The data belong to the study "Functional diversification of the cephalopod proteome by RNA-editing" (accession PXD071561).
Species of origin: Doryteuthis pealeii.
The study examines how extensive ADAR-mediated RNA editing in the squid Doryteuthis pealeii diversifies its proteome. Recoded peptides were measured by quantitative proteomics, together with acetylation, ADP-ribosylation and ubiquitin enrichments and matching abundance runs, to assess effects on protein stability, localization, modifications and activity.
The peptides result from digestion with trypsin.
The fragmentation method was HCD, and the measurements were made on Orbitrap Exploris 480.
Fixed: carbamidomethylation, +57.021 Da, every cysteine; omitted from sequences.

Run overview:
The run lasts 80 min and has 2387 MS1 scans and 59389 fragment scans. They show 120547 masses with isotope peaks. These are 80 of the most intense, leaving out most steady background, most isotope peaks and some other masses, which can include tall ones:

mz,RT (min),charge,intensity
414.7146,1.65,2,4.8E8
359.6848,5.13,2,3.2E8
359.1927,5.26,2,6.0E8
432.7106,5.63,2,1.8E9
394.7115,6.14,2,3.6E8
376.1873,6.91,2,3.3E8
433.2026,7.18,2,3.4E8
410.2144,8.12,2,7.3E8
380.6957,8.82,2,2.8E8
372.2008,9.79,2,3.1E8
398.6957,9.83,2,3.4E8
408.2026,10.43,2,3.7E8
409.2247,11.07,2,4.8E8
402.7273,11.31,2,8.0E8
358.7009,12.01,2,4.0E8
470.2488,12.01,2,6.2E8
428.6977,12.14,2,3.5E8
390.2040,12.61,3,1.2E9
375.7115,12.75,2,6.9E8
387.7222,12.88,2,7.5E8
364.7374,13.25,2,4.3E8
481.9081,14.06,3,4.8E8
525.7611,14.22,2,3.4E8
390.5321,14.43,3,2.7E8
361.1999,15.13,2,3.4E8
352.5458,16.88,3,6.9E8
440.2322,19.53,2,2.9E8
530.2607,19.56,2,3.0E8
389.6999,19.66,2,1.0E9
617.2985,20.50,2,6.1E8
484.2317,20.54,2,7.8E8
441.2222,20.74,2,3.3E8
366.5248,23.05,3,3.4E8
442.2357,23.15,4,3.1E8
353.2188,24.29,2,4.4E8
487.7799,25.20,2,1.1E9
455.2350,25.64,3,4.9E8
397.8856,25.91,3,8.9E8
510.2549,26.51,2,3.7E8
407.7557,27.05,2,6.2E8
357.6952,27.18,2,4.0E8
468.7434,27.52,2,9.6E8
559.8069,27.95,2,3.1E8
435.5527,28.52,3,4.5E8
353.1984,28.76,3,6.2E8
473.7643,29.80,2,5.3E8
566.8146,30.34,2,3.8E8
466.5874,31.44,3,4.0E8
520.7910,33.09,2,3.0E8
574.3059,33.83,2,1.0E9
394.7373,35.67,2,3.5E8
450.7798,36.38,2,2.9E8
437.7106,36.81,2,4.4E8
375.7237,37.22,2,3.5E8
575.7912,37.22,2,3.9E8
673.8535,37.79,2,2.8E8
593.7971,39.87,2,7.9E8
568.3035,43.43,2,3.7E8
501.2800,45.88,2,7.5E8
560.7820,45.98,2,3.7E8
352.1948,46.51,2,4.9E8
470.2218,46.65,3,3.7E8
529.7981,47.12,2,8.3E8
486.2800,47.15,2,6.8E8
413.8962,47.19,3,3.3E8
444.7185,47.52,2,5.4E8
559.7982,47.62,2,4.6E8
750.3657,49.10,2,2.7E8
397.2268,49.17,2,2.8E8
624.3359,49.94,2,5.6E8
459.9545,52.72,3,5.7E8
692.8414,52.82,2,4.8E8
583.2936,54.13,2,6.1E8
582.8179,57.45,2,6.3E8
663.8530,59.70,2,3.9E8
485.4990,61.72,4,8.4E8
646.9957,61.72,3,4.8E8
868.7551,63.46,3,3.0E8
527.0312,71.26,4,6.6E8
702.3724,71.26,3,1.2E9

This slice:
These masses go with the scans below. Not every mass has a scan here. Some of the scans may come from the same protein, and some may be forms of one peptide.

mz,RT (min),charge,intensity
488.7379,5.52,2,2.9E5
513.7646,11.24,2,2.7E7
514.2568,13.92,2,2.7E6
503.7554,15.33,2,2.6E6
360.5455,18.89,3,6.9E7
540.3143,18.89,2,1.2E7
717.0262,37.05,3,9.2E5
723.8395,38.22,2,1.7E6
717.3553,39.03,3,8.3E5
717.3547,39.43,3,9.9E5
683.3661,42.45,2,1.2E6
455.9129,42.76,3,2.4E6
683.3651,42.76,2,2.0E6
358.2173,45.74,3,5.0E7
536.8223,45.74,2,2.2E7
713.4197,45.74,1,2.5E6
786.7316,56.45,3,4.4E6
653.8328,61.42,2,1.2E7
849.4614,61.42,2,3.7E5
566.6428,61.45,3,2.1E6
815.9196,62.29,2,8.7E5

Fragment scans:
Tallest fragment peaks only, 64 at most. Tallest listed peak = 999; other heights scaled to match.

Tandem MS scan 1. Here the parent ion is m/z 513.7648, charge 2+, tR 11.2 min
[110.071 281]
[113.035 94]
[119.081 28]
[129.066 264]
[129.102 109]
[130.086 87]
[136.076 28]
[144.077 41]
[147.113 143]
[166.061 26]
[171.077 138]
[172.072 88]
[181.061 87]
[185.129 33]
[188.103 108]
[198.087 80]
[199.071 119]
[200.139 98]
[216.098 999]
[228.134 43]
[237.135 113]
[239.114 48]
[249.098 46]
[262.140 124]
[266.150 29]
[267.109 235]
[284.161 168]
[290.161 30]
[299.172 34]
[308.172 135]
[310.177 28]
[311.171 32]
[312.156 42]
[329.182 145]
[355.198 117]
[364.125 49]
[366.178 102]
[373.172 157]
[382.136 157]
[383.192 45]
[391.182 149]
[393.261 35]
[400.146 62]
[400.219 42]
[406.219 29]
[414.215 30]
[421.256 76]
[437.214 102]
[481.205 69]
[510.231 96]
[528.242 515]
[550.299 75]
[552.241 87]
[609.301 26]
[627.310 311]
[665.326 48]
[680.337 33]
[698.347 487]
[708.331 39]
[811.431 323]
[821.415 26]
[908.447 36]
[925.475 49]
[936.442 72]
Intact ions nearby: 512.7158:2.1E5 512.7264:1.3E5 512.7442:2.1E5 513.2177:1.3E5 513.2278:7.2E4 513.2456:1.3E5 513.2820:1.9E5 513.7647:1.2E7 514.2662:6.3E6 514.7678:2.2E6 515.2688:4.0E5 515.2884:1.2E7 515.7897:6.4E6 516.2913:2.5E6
Annotated peaks:
- 147.11: y1
- 262.14: y2
- 391.18: y3
- 528.24: y4
- 627.31: y5
- 698.35: y6
- 811.43: y7
- 406.22: y7²⁺
- 925.48: y8
- 216.10: b2
- 329.18: b3
- 400.22: b4
- 129.10: y1-H2O
- 130.09: y1-NH3
- 373.17: y3-H2O
- 510.23: y4-H2O
- 609.30: y5-H2O
- 680.34: y6-H2O
- 908.45: y8-NH3
- 198.09: b2-H2O
- 199.07: b2-NH3
- 311.17: b3-H2O
- 312.16: b3-NH3
- 188.10: a2
- 185.13: internal LA
- 200.14: internal NL-CO
- 228.13: internal NL
- 237.14: internal VH
- 239.11: internal HE-CO
- 249.10: internal HE-H2O
- 267.11: internal HE
- 299.17: internal NLA
- 308.17: internal AVH
- 364.13: internal HED-H2O
- 366.18: internal VHE
- 382.14: internal HED
- 421.26: internal LAVH
- 437.21: internal AVHE
- 481.21: internal VHED
- 110.07: imm H
Best candidate: TNLAVHEDK
ID confidence: 99%
Also possible: -
From: Kinesin heavy chain (P21613, Doryteuthis pealeii)

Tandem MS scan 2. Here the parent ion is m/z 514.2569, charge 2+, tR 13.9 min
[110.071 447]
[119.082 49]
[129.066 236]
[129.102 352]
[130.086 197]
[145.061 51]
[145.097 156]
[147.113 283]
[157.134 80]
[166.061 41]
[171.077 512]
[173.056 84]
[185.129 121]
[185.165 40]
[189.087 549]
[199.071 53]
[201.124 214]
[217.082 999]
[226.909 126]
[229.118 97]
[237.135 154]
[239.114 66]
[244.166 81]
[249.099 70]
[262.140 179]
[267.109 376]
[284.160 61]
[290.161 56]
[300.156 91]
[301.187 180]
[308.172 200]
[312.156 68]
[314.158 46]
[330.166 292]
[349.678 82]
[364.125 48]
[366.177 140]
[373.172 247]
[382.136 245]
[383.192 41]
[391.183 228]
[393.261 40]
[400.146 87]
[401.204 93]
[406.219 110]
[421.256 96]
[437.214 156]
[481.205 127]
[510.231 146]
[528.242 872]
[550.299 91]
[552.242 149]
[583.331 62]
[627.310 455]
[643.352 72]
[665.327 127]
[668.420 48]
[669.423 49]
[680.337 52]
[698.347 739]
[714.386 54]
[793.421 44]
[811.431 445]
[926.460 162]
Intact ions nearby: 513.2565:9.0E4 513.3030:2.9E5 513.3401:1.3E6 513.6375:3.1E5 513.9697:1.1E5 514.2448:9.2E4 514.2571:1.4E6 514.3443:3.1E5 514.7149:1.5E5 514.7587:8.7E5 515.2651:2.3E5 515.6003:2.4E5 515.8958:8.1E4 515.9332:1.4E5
Against scan 1, this peptide measures about 0.98 Da heavier. Shared peaks include scan 1's y1, y2, y3, y4, y5, y6, y7 and y7²⁺. Moved by the same mass: that scan's b2 to 217.08, b3 to 330.17, b4 to 401.20, y8 to 926.46.
Annotated peaks:
- 147.11: y1
- 262.14: y2
- 391.18: y3
- 528.24: y4
- 627.31: y5
- 314.16: y5²⁺
- 698.35: y6
- 349.68: y6²⁺
- 811.43: y7
- 406.22: y7²⁺
- 926.46: y8
- 217.08: b2
- 330.17: b3
- 401.20: b4
- 129.10: y1-H2O
- 130.09: y1-NH3
- 373.17: y3-H2O
- 510.23: y4-H2O
- 680.34: y6-H2O
- 793.42: y7-H2O
- 199.07: b2-H2O
- 312.16: b3-H2O
- 383.19: b4-H2O
- 189.09: a2
- 157.13: internal LA-CO
- 185.13: internal LA
- 201.12: internal N(+0.98)L-CO
- 229.12: internal N(+0.98)L
- 237.14: internal VH
- 239.11: internal HE-CO
- 249.10: internal HE-H2O
- 267.11: internal HE
- 300.16: internal N(+0.98)LA
- 308.17: internal AVH
- 364.13: internal HED-H2O
- 366.18: internal VHE
- 382.14: internal HED
- 421.26: internal LAVH
- 437.21: internal AVHE
- 481.21: internal VHED
- 110.07: imm H
Best candidate: TN(+0.98)LAVHEDK
ID confidence: 99%
Also possible: -
From: Kinesin heavy chain (P21613, Doryteuthis pealeii)

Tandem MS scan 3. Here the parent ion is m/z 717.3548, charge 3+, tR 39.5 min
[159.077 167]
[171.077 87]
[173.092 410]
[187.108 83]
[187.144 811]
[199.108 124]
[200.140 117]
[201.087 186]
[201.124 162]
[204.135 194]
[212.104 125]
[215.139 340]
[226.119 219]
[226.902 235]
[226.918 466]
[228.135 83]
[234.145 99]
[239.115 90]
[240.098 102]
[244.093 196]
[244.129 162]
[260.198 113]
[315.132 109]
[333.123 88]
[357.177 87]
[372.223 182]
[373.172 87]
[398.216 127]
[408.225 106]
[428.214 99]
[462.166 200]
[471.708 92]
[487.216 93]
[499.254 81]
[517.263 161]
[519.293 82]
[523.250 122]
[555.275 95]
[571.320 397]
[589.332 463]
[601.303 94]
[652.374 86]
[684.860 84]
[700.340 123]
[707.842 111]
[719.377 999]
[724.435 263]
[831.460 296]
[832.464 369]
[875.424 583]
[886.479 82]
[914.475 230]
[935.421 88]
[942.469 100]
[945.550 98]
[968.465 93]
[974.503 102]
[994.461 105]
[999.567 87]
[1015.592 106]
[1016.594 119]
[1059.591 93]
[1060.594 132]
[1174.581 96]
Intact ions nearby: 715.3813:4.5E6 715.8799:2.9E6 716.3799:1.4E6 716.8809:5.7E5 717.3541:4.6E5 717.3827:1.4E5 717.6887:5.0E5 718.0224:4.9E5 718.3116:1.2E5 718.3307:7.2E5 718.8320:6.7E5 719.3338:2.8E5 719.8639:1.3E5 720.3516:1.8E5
Annotated peaks:
- 408.23: y3
- 523.25: y4
- 994.46: y8
- 875.42: y14²⁺
- 968.47: y16²⁺
- 215.14: b2
- 914.48: b8
- 187.14: a2
- 886.48: a8
- 357.18: internal NQ(+0.98)L
Best candidate: TLVSRNNQ(+0.98)LENTQQDNFK
ID confidence: 20%
Also possible: TLVSRN(+0.98)NQLENTQQDNFK, probability 10%; TLVSRNN(+0.98)QLENTQQDNFK, probability 10%; another sequence or form, probability 60%
The site of the modification is ambiguous.
From: Kinesin heavy chain (P21613, Doryteuthis pealeii), if the peptide is right

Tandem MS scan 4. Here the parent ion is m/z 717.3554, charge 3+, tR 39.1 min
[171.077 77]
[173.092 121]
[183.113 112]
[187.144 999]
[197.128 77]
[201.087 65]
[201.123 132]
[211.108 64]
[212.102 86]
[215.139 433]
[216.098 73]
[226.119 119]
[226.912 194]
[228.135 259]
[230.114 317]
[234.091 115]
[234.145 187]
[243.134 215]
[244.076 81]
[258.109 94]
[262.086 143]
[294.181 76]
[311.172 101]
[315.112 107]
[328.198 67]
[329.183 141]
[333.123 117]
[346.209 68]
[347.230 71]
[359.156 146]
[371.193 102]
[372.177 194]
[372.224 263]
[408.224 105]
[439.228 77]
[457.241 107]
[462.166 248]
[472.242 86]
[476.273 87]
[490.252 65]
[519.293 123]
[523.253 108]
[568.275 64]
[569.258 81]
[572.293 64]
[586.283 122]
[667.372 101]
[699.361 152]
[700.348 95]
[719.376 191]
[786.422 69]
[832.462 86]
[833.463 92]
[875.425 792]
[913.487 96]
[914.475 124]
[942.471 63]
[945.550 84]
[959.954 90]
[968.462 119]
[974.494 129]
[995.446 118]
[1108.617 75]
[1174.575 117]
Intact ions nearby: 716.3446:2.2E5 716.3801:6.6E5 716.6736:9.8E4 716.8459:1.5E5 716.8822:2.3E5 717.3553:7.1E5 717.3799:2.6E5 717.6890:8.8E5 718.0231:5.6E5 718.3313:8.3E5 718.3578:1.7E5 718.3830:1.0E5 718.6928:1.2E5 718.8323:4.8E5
Annotated peaks:
- 294.18: y2
- 408.22: y3
- 523.25: y4
- 995.45: y8
- 968.46: y16²⁺
- 215.14: b2
- 913.49: b8
- 457.24: b8²⁺
- 959.95: y16-NH3²⁺
- 197.13: b2-H2O
- 187.14: a2
- 371.19: internal QLE
Best candidate: TLVSRNNQLEN(+0.98)TQQDNFK
ID confidence: 30%
Also possible: TLVSRNNQLENTQ(+0.98)QDNFK, probability 25%; TLVSRNNQLENTQQ(+0.98)DNFK, probability 25%; another sequence or form, probability 20%
The site of the modification is ambiguous.
From: Kinesin heavy chain (P21613, Doryteuthis pealeii), if the peptide is right

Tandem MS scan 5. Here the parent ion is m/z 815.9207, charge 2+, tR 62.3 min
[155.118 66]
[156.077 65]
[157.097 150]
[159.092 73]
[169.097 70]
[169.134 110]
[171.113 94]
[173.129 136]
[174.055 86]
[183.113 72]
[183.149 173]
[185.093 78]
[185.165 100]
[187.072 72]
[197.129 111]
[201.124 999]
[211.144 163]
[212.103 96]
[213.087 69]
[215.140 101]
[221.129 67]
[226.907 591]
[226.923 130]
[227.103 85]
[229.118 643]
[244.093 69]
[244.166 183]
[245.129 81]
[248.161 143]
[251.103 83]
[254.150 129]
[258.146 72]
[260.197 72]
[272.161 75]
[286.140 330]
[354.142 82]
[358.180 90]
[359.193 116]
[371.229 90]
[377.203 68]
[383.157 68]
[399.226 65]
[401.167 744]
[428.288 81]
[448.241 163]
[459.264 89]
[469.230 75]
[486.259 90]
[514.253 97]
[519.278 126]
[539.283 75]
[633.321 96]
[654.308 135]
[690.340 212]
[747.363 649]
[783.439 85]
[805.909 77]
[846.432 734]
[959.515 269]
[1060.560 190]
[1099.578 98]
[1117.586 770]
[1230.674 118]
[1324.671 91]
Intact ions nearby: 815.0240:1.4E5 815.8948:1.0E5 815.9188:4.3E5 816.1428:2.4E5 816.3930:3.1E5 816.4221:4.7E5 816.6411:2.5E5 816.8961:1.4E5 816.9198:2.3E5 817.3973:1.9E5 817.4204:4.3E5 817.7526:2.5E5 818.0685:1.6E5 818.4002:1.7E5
Annotated peaks:
- 248.16: y2
- 377.20: y3
- 448.24: y4
- 519.28: y5
- 633.32: y6
- 690.34: y7
- 747.36: y8
- 846.43: y9
- 959.52: y10
- 1060.56: y11
- 1117.59: y12
- 1230.67: y13
- 229.12: b2
- 286.14: b3
- 401.17: b4
- 514.25: b5
- 359.19: y3-H2O
- 1099.58: y12-H2O
- 383.16: b4-H2O
- 654.31: b7-H2O
- 201.12: a2
- 258.15: a3
- 486.26: a5
- 157.10: internal VG
- 171.11: internal LG
- 197.13: internal TI-H2O
- 215.14: internal TI
- 254.15: internal IGT-H2O
- 272.16: internal IGT
- 371.23: internal GTIV
- 399.23: internal LGDI
Best candidate: DLGDIGTIVGGNAAETK
ID confidence: 99%
Also possible: -
From: Kinesin heavy chain (P21613, Doryteuthis pealeii)

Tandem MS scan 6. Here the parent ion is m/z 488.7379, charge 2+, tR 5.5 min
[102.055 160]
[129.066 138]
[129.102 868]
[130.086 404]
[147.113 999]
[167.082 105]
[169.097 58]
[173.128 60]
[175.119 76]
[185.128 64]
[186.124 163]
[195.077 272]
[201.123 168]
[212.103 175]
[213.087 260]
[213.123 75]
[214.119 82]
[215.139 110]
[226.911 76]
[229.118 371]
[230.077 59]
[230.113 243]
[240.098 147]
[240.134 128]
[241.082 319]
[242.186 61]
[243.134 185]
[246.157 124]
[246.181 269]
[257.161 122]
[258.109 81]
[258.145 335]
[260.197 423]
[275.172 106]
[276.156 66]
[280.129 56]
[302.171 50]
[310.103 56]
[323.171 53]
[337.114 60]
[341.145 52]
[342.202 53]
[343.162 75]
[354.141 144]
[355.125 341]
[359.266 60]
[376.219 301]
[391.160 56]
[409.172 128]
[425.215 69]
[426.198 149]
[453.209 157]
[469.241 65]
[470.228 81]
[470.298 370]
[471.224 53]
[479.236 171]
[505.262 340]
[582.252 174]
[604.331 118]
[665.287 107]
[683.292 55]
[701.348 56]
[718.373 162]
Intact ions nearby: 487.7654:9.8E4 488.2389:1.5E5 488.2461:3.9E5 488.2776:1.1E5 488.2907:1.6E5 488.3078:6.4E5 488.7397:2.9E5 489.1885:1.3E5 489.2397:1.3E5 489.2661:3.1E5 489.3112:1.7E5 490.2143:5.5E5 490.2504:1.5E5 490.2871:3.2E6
Annotated peaks:
- 147.11: y1
- 275.17: y2
- 376.22: y3
- 505.26: y4
- 604.33: y5
- 718.37: y6
- 258.11: b2
- 471.22: b4
- 129.10: y1-H2O
- 130.09: y1-NH3
- 257.16: y2-H2O
- 258.15: y2-NH3
- 701.35: y6-NH3
- 240.10: b2-H2O
- 241.08: b2-NH3
- 354.14: b3-H2O
- 355.13: b3-NH3
- 453.21: b4-H2O
- 582.25: b5-H2O
- 230.11: a2
- 479.24: parent-H2O²⁺
- 186.12: internal NV-CO
- 201.12: internal VE-CO
- 214.12: internal NV
- 229.12: internal VE
- 343.16: internal ENV
- 102.06: imm E
Best candidate: QENVETQK picked at isotope +1
ID confidence: 90%
Also possible: -
From: Kinesin heavy chain (P21613, Doryteuthis pealeii)

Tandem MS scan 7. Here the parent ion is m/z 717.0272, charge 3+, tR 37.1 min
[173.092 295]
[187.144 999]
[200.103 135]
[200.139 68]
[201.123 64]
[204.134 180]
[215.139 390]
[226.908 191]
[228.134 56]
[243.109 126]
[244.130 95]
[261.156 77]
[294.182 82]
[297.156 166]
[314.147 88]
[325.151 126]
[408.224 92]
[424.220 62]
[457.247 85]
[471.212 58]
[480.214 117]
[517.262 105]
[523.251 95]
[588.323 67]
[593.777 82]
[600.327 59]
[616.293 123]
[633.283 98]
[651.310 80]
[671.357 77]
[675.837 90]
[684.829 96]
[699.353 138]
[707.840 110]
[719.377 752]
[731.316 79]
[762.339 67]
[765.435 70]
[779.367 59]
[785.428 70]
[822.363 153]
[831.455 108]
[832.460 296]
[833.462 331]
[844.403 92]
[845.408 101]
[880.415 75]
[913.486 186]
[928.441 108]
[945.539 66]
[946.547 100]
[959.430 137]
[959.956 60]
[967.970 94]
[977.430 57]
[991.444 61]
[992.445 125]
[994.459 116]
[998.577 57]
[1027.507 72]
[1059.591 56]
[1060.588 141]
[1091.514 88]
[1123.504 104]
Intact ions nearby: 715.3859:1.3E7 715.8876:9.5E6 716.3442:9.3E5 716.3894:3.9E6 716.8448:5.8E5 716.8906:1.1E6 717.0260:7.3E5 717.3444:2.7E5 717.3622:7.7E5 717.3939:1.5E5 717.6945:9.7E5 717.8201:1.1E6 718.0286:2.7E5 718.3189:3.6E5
Annotated peaks:
- 294.18: y2
- 408.22: y3
- 523.25: y4
- 651.31: y5
- 779.37: y6
- 880.42: y7
- 994.46: y8
- 1123.50: y9
- 967.97: y16²⁺
- 215.14: b2
- 785.43: b7
- 913.49: b8
- 457.25: b8²⁺
- 928.44: b16²⁺
- 762.34: y6-NH3
- 977.43: y8-NH3
- 187.14: a2
Best candidate: TLVSRNNQLENTQQDNFK
ID confidence: 99%
Also possible: -
From: Kinesin heavy chain (P21613, Doryteuthis pealeii)

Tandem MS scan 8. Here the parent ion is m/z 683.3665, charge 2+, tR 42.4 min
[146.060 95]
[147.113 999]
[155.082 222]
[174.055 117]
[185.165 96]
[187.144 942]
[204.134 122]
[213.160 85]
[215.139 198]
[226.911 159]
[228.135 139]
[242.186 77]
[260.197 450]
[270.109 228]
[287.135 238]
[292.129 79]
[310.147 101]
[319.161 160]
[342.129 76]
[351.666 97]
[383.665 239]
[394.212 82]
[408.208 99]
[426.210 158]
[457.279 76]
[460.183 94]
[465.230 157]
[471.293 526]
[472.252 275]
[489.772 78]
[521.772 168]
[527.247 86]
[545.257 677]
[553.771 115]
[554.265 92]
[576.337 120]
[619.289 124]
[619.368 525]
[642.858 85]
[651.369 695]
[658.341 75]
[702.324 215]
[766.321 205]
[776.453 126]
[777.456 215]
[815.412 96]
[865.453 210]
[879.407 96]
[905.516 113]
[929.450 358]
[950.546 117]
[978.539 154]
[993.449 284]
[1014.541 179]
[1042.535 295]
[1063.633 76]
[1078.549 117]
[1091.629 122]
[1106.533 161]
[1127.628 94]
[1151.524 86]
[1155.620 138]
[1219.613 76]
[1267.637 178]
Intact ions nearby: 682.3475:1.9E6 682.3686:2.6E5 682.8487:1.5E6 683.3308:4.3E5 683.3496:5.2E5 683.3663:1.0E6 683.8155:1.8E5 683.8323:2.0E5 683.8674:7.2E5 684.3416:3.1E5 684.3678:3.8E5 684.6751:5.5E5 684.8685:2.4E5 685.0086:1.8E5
Annotated peaks:
- 147.11: y1
- 260.20: y2
- 472.25: b4
- 619.29: b5
- 310.15: b5²⁺
- 766.32: b6
- 383.67: b6²⁺
- 879.41: b7
- 993.45: b8
- 1106.53: b9
- 553.77: b9²⁺
- 1219.61: b10
- 242.19: y2-H2O
- 702.32: b6-CH4SO
- 815.41: b7-CH4SO
- 929.45: b8-CH4SO
- 1042.54: b9-CH4SO
- 545.26: b9-NH3²⁺
- 1155.62: b10-CH4SO
- 651.37: parent-CH4SO²⁺
Best candidate: RVTDM(+15.99)M(+15.99)INLLK
ID confidence: 99%
Also possible: -
From: Kinesin heavy chain (P21613, Doryteuthis pealeii)

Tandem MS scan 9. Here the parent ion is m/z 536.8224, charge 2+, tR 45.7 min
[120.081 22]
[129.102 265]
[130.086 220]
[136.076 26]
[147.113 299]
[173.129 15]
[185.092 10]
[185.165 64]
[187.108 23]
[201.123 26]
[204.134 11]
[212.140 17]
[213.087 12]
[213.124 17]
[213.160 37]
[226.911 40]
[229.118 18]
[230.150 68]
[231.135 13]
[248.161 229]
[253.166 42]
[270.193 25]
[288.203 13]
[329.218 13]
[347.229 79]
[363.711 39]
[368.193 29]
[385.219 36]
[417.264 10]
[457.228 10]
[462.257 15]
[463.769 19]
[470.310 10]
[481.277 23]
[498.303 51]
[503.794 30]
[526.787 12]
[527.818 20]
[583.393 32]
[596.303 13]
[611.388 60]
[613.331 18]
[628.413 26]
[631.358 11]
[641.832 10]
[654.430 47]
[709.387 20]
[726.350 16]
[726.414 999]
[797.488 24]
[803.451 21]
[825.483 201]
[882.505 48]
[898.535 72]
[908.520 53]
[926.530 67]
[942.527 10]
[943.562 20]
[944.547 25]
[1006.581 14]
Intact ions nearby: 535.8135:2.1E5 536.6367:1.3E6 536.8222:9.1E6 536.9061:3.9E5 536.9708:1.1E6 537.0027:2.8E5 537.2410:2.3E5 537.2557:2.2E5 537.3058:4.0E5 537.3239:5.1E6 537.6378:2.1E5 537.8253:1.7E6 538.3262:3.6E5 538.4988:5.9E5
Annotated peaks:
- 147.11: y1
- 248.16: y2
- 347.23: y3
- 462.26: y4
- 803.45: y7
- 270.19: b2
- 385.22: b3
- 498.30: b4
- 611.39: b5
- 726.41: b6
- 363.71: b6²⁺
- 825.48: b7
- 926.53: b8
- 463.77: b8²⁺
- 129.10: y1-H2O
- 130.09: y1-NH3
- 230.15: y2-H2O
- 231.14: y2-NH3
- 329.22: y3-H2O
- 942.53: y8-NH3
- 253.17: b2-NH3
- 368.19: b3-NH3
- 481.28: b4-NH3
- 709.39: b6-NH3
- 908.52: b8-H2O
- 470.31: a4
- 583.39: a5
- 797.49: a7
- 898.54: a8
- 527.82: parent-H2O²⁺
- 173.13: internal VT-CO
- 201.12: internal VT
- 229.12: internal DL
- 457.23: internal DLLD
Best candidate: IRDLLDVTK
ID confidence: 99%
Also possible: -
From: Kinesin heavy chain (P21613, Doryteuthis pealeii)

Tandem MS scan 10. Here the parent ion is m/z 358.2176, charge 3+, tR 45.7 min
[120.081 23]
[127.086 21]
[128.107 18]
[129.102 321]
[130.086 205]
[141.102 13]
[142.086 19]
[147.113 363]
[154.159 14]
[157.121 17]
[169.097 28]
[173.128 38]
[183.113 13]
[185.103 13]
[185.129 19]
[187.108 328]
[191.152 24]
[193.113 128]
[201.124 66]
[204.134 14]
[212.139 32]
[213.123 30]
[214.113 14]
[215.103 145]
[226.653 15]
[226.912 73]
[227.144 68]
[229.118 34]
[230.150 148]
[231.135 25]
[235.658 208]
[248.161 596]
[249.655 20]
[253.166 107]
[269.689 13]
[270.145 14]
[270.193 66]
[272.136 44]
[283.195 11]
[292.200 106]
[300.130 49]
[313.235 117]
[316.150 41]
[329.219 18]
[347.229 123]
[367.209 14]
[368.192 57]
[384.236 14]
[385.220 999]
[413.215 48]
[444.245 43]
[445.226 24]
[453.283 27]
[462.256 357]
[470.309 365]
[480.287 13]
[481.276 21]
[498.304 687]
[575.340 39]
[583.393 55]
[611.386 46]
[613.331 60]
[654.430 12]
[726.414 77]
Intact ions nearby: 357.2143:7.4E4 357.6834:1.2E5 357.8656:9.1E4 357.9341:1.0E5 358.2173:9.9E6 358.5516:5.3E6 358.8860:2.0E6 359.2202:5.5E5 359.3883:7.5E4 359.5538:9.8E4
The same neutral mass as scan 9, at another charge and at about the same time. Shared peaks include that scan's b3, b4, b5, b6, y1, y2, y3 and y4.
Annotated peaks:
- 147.11: y1
- 248.16: y2
- 347.23: y3
- 462.26: y4
- 575.34: y5
- 270.19: b2
- 385.22: b3
- 193.11: b3²⁺
- 498.30: b4
- 249.66: b4²⁺
- 611.39: b5
- 726.41: b6
- 129.10: y1-H2O
- 130.09: y1-NH3
- 230.15: y2-H2O
- 231.14: y2-NH3
- 329.22: y3-H2O
- 444.25: y4-H2O
- 445.23: y4-NH3
- 253.17: b2-NH3
- 127.09: b2-NH3²⁺
- 367.21: b3-H2O
- 368.19: b3-NH3
- 481.28: b4-NH3
- 470.31: a4
- 583.39: a5
- 173.13: internal VT-CO
- 183.11: internal VT-H2O
- 187.11: internal DV-CO
- 201.12: internal VT
- 215.10: internal DV
- 229.12: internal DL
- 272.14: internal RD
- 316.15: internal DVT
Best candidate: IRDLLDVTK
ID confidence: 99%
Also possible: -
From: Kinesin heavy chain (P21613, Doryteuthis pealeii)

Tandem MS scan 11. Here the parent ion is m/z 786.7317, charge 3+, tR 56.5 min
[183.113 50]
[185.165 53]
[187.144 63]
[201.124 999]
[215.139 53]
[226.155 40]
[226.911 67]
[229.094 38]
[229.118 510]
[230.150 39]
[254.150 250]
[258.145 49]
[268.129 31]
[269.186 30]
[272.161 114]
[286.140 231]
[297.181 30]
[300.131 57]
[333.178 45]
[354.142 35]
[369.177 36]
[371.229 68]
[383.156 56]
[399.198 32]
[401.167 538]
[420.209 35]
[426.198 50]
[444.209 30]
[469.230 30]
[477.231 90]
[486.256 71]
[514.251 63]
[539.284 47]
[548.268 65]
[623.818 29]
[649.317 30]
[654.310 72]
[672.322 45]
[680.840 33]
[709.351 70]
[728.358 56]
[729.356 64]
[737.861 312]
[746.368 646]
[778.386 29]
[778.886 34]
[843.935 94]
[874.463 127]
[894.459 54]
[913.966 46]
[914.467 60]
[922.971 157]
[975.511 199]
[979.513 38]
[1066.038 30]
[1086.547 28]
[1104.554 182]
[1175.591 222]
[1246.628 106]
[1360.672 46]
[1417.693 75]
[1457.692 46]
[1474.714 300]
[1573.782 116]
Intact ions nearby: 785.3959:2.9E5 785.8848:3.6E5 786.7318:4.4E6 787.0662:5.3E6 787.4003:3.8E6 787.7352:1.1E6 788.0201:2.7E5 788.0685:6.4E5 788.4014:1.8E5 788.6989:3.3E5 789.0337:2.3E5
Relative to scan 5, this peptide measures about 727.35 Da heavier. Recurring here: scan 5's b2, b3, b4 and b5. Moved by the same mass: scan 5's y2 to 975.51 (y10 here), y3 to 1104.55 (y11 here), y4 to 1175.59 (y12 here), y5 to 1246.63 (y13 here), y6 to 1360.67 (y14 here).
Annotated peaks:
- 333.18: y3
- 420.21: y4
- 477.23: y5
- 548.27: y6
- 649.32: y7
- 746.37: y8
- 874.46: y9
- 975.51: y10
- 1104.55: y11
- 1175.59: y12
- 1246.63: y13
- 623.82: y13²⁺
- 1360.67: y14
- 680.84: y14²⁺
- 1417.69: y15
- 709.35: y15²⁺
- 1474.71: y16
- 737.86: y16²⁺
- 1573.78: y17
- 843.94: y18²⁺
- 894.46: y19²⁺
- 922.97: y20²⁺
- 979.51: y21²⁺
- 229.12: b2
- 286.14: b3
- 401.17: b4
- 514.25: b5
- 672.32: b7
- 728.36: y8-H2O
- 1086.55: y11-H2O
- 1457.69: y16-NH3
- 778.39: y17-H2O²⁺
- 778.89: y17-NH3²⁺
- 913.97: y20-H2O²⁺
- 914.47: y20-NH3²⁺
- 268.13: b3-H2O
- 383.16: b4-H2O
- 654.31: b7-H2O
- 201.12: a2
- 258.15: a3
- 486.26: a5
- 187.14: internal TI-CO
- 215.14: internal TI
- 226.16: internal KP
- 229.09: internal GGN
- 230.15: internal TK
- 254.15: internal IGT-H2O
- 272.16: internal IGT
- 300.13: internal GGNA
- 371.23: internal GTIV
Best candidate: DLGDIGTIVGGNAAETKPTAGSGEK
ID confidence: 99%
Also possible: -
From: Kinesin heavy chain (P21613, Doryteuthis pealeii)

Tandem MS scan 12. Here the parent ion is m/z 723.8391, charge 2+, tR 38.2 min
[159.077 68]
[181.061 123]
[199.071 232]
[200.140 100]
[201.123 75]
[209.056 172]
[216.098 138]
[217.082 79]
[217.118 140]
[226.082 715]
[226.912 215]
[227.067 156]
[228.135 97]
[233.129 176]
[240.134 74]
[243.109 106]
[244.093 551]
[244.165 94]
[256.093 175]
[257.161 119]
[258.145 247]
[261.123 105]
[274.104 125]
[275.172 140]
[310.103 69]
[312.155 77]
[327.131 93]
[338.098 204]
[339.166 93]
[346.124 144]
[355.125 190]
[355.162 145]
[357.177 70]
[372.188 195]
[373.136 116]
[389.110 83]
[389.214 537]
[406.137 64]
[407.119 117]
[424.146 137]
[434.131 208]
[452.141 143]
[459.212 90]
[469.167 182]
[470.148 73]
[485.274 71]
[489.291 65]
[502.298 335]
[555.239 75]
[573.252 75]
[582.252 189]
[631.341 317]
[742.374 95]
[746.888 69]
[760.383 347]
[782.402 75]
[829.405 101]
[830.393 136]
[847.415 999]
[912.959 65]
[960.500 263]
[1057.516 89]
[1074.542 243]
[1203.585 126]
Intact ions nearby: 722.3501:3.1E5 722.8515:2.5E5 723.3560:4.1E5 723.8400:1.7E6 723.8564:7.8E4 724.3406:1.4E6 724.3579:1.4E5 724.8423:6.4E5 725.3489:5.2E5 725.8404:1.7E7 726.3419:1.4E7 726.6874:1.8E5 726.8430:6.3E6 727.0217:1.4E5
Annotated peaks:
- 275.17: y2
- 389.21: y3
- 502.30: y4
- 631.34: y5
- 760.38: y6
- 847.42: y7
- 960.50: y8
- 1074.54: y9
- 1203.59: y10
- 244.09: b2
- 373.14: b3
- 257.16: y2-H2O
- 258.15: y2-NH3
- 372.19: y3-NH3
- 485.27: y4-NH3
- 742.37: y6-H2O
- 829.41: y7-H2O
- 830.39: y7-NH3
- 1057.52: y9-NH3
- 226.08: b2-H2O
- 227.07: b2-NH3
- 355.13: b3-H2O
- 469.17: b4-H2O
- 470.15: b4-NH3
- 582.25: b5-H2O
- 216.10: a2
- 199.07: internal SE-H2O
- 200.14: internal NL-CO
- 201.12: internal LS
- 217.08: internal SE
- 228.14: internal NL
- 243.11: internal NQ
- 339.17: internal ENL-H2O
- 346.12: internal SEE
- 357.18: internal ENL
- 459.21: internal LSEE
Best candidate: ENENLSEELNQK
ID confidence: 99%
Also possible: -
From: Kinesin heavy chain (P21613, Doryteuthis pealeii)

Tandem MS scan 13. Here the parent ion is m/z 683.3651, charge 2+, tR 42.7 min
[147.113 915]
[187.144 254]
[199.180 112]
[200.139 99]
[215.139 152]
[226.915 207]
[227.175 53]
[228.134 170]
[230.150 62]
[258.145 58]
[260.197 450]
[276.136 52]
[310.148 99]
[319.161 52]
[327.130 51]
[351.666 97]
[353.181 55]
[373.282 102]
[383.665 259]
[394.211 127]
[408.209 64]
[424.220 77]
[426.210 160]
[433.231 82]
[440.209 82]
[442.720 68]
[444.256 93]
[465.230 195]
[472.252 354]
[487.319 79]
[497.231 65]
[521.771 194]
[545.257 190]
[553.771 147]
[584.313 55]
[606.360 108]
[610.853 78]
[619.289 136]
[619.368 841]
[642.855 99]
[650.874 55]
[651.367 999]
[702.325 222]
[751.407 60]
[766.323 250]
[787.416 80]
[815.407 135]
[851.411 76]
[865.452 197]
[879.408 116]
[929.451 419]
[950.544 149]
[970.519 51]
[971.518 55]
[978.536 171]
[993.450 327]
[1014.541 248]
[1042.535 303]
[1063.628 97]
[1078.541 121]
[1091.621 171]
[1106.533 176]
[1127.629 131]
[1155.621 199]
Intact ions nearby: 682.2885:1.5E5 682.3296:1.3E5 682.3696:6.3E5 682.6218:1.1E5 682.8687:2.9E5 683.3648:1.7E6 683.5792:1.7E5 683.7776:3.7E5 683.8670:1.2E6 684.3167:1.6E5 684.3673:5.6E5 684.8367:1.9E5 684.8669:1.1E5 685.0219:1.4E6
Same precursor as scan 8 and at about the same time. Recurring here: that scan's b6, b6²⁺, b7, b8, b9, b9²⁺, y1 and y2.
Annotated peaks:
- 147.11: y1
- 260.20: y2
- 373.28: y3
- 487.32: y4
- 472.25: b4
- 619.29: b5
- 310.15: b5²⁺
- 766.32: b6
- 383.67: b6²⁺
- 879.41: b7
- 440.21: b7²⁺
- 993.45: b8
- 497.23: b8²⁺
- 1106.53: b9
- 553.77: b9²⁺
- 702.33: b6-CH4SO
- 815.41: b7-CH4SO
- 929.45: b8-CH4SO
- 1042.54: b9-CH4SO
- 545.26: b9-NH3²⁺
- 1155.62: b10-CH4SO
- 444.26: a4
- 851.41: a7
- 1078.54: a9
- 651.37: parent-CH4SO²⁺
Best candidate: RVTDM(+15.99)M(+15.99)INLLK
ID confidence: 99%
Also possible: -
From: Kinesin heavy chain (P21613, Doryteuthis pealeii)

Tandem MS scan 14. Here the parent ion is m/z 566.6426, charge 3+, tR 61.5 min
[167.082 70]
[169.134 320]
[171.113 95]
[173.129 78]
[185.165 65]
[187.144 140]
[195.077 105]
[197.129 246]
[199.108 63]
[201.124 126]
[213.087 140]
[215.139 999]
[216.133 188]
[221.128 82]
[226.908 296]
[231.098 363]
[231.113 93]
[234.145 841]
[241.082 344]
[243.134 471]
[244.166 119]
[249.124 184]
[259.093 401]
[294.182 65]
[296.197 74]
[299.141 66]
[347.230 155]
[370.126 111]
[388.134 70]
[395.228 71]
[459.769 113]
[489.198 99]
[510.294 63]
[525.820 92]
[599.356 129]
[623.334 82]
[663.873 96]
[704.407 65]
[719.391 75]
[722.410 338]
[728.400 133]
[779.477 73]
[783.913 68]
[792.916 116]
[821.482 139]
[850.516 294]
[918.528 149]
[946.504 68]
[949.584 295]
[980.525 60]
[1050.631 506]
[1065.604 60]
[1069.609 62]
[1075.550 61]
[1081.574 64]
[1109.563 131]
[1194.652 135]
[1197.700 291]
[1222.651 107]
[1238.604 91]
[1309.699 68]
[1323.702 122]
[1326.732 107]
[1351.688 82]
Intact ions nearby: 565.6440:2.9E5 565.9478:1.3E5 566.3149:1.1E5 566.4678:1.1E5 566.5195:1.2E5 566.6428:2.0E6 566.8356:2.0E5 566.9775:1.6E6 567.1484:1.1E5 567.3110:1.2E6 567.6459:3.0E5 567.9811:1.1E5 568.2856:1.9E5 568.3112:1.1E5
Annotated peaks:
- 234.15: y2
- 347.23: y3
- 510.29: y4
- 779.48: y6
- 850.52: y7
- 949.58: y8
- 1050.63: y9
- 525.82: y9²⁺
- 1197.70: y10
- 599.36: y10²⁺
- 1326.73: y11
- 663.87: y11²⁺
- 728.40: y12²⁺
- 792.92: y13²⁺
- 243.13: b2
- 1075.55: b9
- 1351.69: b11
- 216.13: y2-H2O
- 719.39: y12-H2O²⁺
- 783.91: y13-H2O²⁺
- 215.14: a2
- 1323.70: a11
- 171.11: internal VA
- 173.13: internal TV-CO
- 201.12: internal TV
- 221.13: internal FT-CO
- 231.10: internal EE-CO
- 231.11: internal FT-H2O
- 241.08: internal EE-H2O
- 249.12: internal FT
- 259.09: internal EE
- 370.13: internal EEE-H2O
- 388.13: internal EEE
Best candidate: IEEEFTVARLYISK
ID confidence: 99%
Also possible: -
From: Kinesin heavy chain (P21613, Doryteuthis pealeii)

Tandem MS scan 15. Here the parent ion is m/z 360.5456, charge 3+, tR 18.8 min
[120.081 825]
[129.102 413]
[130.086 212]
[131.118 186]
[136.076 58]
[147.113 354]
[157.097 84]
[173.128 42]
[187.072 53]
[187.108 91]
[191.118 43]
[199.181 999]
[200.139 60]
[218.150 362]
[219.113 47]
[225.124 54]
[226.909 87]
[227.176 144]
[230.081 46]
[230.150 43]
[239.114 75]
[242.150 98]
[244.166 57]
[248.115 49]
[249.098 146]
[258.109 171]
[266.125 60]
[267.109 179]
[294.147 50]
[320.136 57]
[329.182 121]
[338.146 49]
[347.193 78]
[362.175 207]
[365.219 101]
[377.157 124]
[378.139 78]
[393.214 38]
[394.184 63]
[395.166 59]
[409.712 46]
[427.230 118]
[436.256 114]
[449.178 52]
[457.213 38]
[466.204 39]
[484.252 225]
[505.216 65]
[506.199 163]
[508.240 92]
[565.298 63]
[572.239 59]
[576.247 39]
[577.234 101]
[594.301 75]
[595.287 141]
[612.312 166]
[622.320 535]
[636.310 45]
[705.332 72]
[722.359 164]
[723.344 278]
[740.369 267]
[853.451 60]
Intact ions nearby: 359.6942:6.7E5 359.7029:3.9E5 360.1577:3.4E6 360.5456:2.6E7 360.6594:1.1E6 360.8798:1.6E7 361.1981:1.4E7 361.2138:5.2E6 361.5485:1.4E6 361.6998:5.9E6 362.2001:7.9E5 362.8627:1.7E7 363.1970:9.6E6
Annotated peaks:
- 147.11: y1
- 218.15: y2
- 347.19: y3
- 484.25: y4
- 612.31: y5
- 740.37: y6
- 853.45: y7
- 427.23: y7²⁺
- 227.18: b2
- 129.10: y1-H2O
- 130.09: y1-NH3
- 200.14: y2-H2O
- 329.18: y3-H2O
- 594.30: y5-H2O
- 595.29: y5-NH3
- 722.36: y6-H2O
- 723.34: y6-NH3
- 362.18: y6-NH3²⁺
- 199.18: a2
- 239.11: internal HE-CO
- 242.15: internal IQ
- 249.10: internal HE-H2O
- 266.13: internal QH
- 267.11: internal HE
- 320.14: internal HEA-H2O
- 338.15: internal HEA
- 377.16: internal QHE-H2O
- 394.18: internal QQH
- 395.17: internal QHE
- 466.20: internal QHEA
Best candidate: LLIQQHEAK
ID confidence: 99%
Also possible: -
From: Kinesin heavy chain (P21613, Doryteuthis pealeii)

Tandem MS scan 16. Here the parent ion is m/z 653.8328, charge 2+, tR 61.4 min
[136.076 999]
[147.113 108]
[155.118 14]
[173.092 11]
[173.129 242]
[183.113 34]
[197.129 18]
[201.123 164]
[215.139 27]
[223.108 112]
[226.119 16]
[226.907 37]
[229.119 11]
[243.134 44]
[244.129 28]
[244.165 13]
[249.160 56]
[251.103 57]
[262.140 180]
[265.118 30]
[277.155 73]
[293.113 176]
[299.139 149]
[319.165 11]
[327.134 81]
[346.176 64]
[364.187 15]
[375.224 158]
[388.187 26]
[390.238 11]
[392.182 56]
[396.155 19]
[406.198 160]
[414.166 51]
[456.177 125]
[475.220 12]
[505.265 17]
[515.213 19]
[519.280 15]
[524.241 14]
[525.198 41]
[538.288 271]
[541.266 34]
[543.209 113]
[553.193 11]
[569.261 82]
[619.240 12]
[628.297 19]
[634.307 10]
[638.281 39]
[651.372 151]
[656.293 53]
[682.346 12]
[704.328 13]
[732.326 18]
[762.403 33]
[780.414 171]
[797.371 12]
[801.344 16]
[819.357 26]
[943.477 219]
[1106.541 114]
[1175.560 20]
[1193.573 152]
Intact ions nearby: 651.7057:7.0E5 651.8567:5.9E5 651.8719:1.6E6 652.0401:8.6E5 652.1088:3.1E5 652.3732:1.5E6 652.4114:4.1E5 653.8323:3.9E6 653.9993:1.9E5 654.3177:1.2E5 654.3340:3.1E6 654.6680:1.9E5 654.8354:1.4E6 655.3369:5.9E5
Annotated peaks:
- 147.11: y1
- 262.14: y2
- 375.22: y3
- 538.29: y4
- 651.37: y5
- 780.41: y6
- 943.48: y7
- 1106.54: y8
- 1193.57: y9
- 201.12: b2
- 364.19: b3
- 656.29: b5
- 244.13: y2-H2O
- 762.40: y6-H2O
- 1175.56: y9-H2O
- 183.11: b2-H2O
- 346.18: b3-H2O
- 638.28: b5-H2O
- 173.13: a2
- 628.30: a5
- 215.14: internal EI-CO
- 223.11: internal SY-CO
- 229.12: internal LD
- 243.13: internal EI
- 249.16: internal IY-CO
- 251.10: internal SY
- 265.12: internal YE-CO
- 277.16: internal IY
- 293.11: internal YE
- 299.14: internal YY-CO
- 327.13: internal YY
- 388.19: internal YEI-H2O
- 390.24: internal IYL
- 392.18: internal YLD
- 396.16: internal SYY-H2O
- 406.20: internal YEI
- 414.17: internal SYY
- 456.18: internal YYE
- 505.27: internal IYLD
- 519.28: internal EIYL
- 543.21: internal SYYE
- 569.26: internal YYEI
- 136.08: imm Y
Best candidate: ISYYEIYLDK
ID confidence: 99%
Also possible: -
From: Kinesin heavy chain (P21613, Doryteuthis pealeii)

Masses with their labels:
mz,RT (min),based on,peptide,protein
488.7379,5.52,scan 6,QENVETQK picked at isotope +1,Kinesin heavy chain (P21613)
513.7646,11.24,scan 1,TNLAVHEDK,Kinesin heavy chain (P21613)
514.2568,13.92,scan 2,TN(+0.98)LAVHEDK,Kinesin heavy chain (P21613)
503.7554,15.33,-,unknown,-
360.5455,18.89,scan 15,LLIQQHEAK,Kinesin heavy chain (P21613)
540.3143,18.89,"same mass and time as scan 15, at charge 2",LLIQQHEAK,Kinesin heavy chain (P21613)
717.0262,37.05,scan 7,TLVSRNNQLENTQQDNFK,Kinesin heavy chain (P21613)
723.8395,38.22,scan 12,ENENLSEELNQK,Kinesin heavy chain (P21613)
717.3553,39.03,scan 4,TLVSRNNQLEN(+0.98)TQQDNFK (only a guess),"Kinesin heavy chain (P21613), if the peptide is right"
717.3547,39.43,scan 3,TLVSRNNQ(+0.98)LENTQQDNFK (only a guess),"Kinesin heavy chain (P21613), if the peptide is right"
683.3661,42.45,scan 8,RVTDM(+15.99)M(+15.99)INLLK,Kinesin heavy chain (P21613)
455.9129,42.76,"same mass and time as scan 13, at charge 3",RVTDM(+15.99)M(+15.99)INLLK,Kinesin heavy chain (P21613)
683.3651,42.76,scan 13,RVTDM(+15.99)M(+15.99)INLLK,Kinesin heavy chain (P21613)
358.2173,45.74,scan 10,IRDLLDVTK,Kinesin heavy chain (P21613)
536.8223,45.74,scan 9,IRDLLDVTK,Kinesin heavy chain (P21613)
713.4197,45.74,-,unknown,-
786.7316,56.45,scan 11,DLGDIGTIVGGNAAETKPTAGSGEK,Kinesin heavy chain (P21613)
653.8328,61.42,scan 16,ISYYEIYLDK,Kinesin heavy chain (P21613)
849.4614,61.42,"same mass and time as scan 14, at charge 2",IEEEFTVARLYISK,Kinesin heavy chain (P21613)
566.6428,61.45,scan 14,IEEEFTVARLYISK,Kinesin heavy chain (P21613)
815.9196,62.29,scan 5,DLGDIGTIVGGNAAETK,Kinesin heavy chain (P21613)

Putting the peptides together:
- Scans 1, 2, 5, 6, 7, 8, 9, 10, 11, 12, 13, 14, 15 and 16: 11 peptides of Kinesin heavy chain (P21613, Doryteuthis pealeii). These scans cover residues 132-159, 214-221, 509-520, 544-593, 600-617 and 631-639 of its 967 residues. Scans 3 and 4 may belong here too.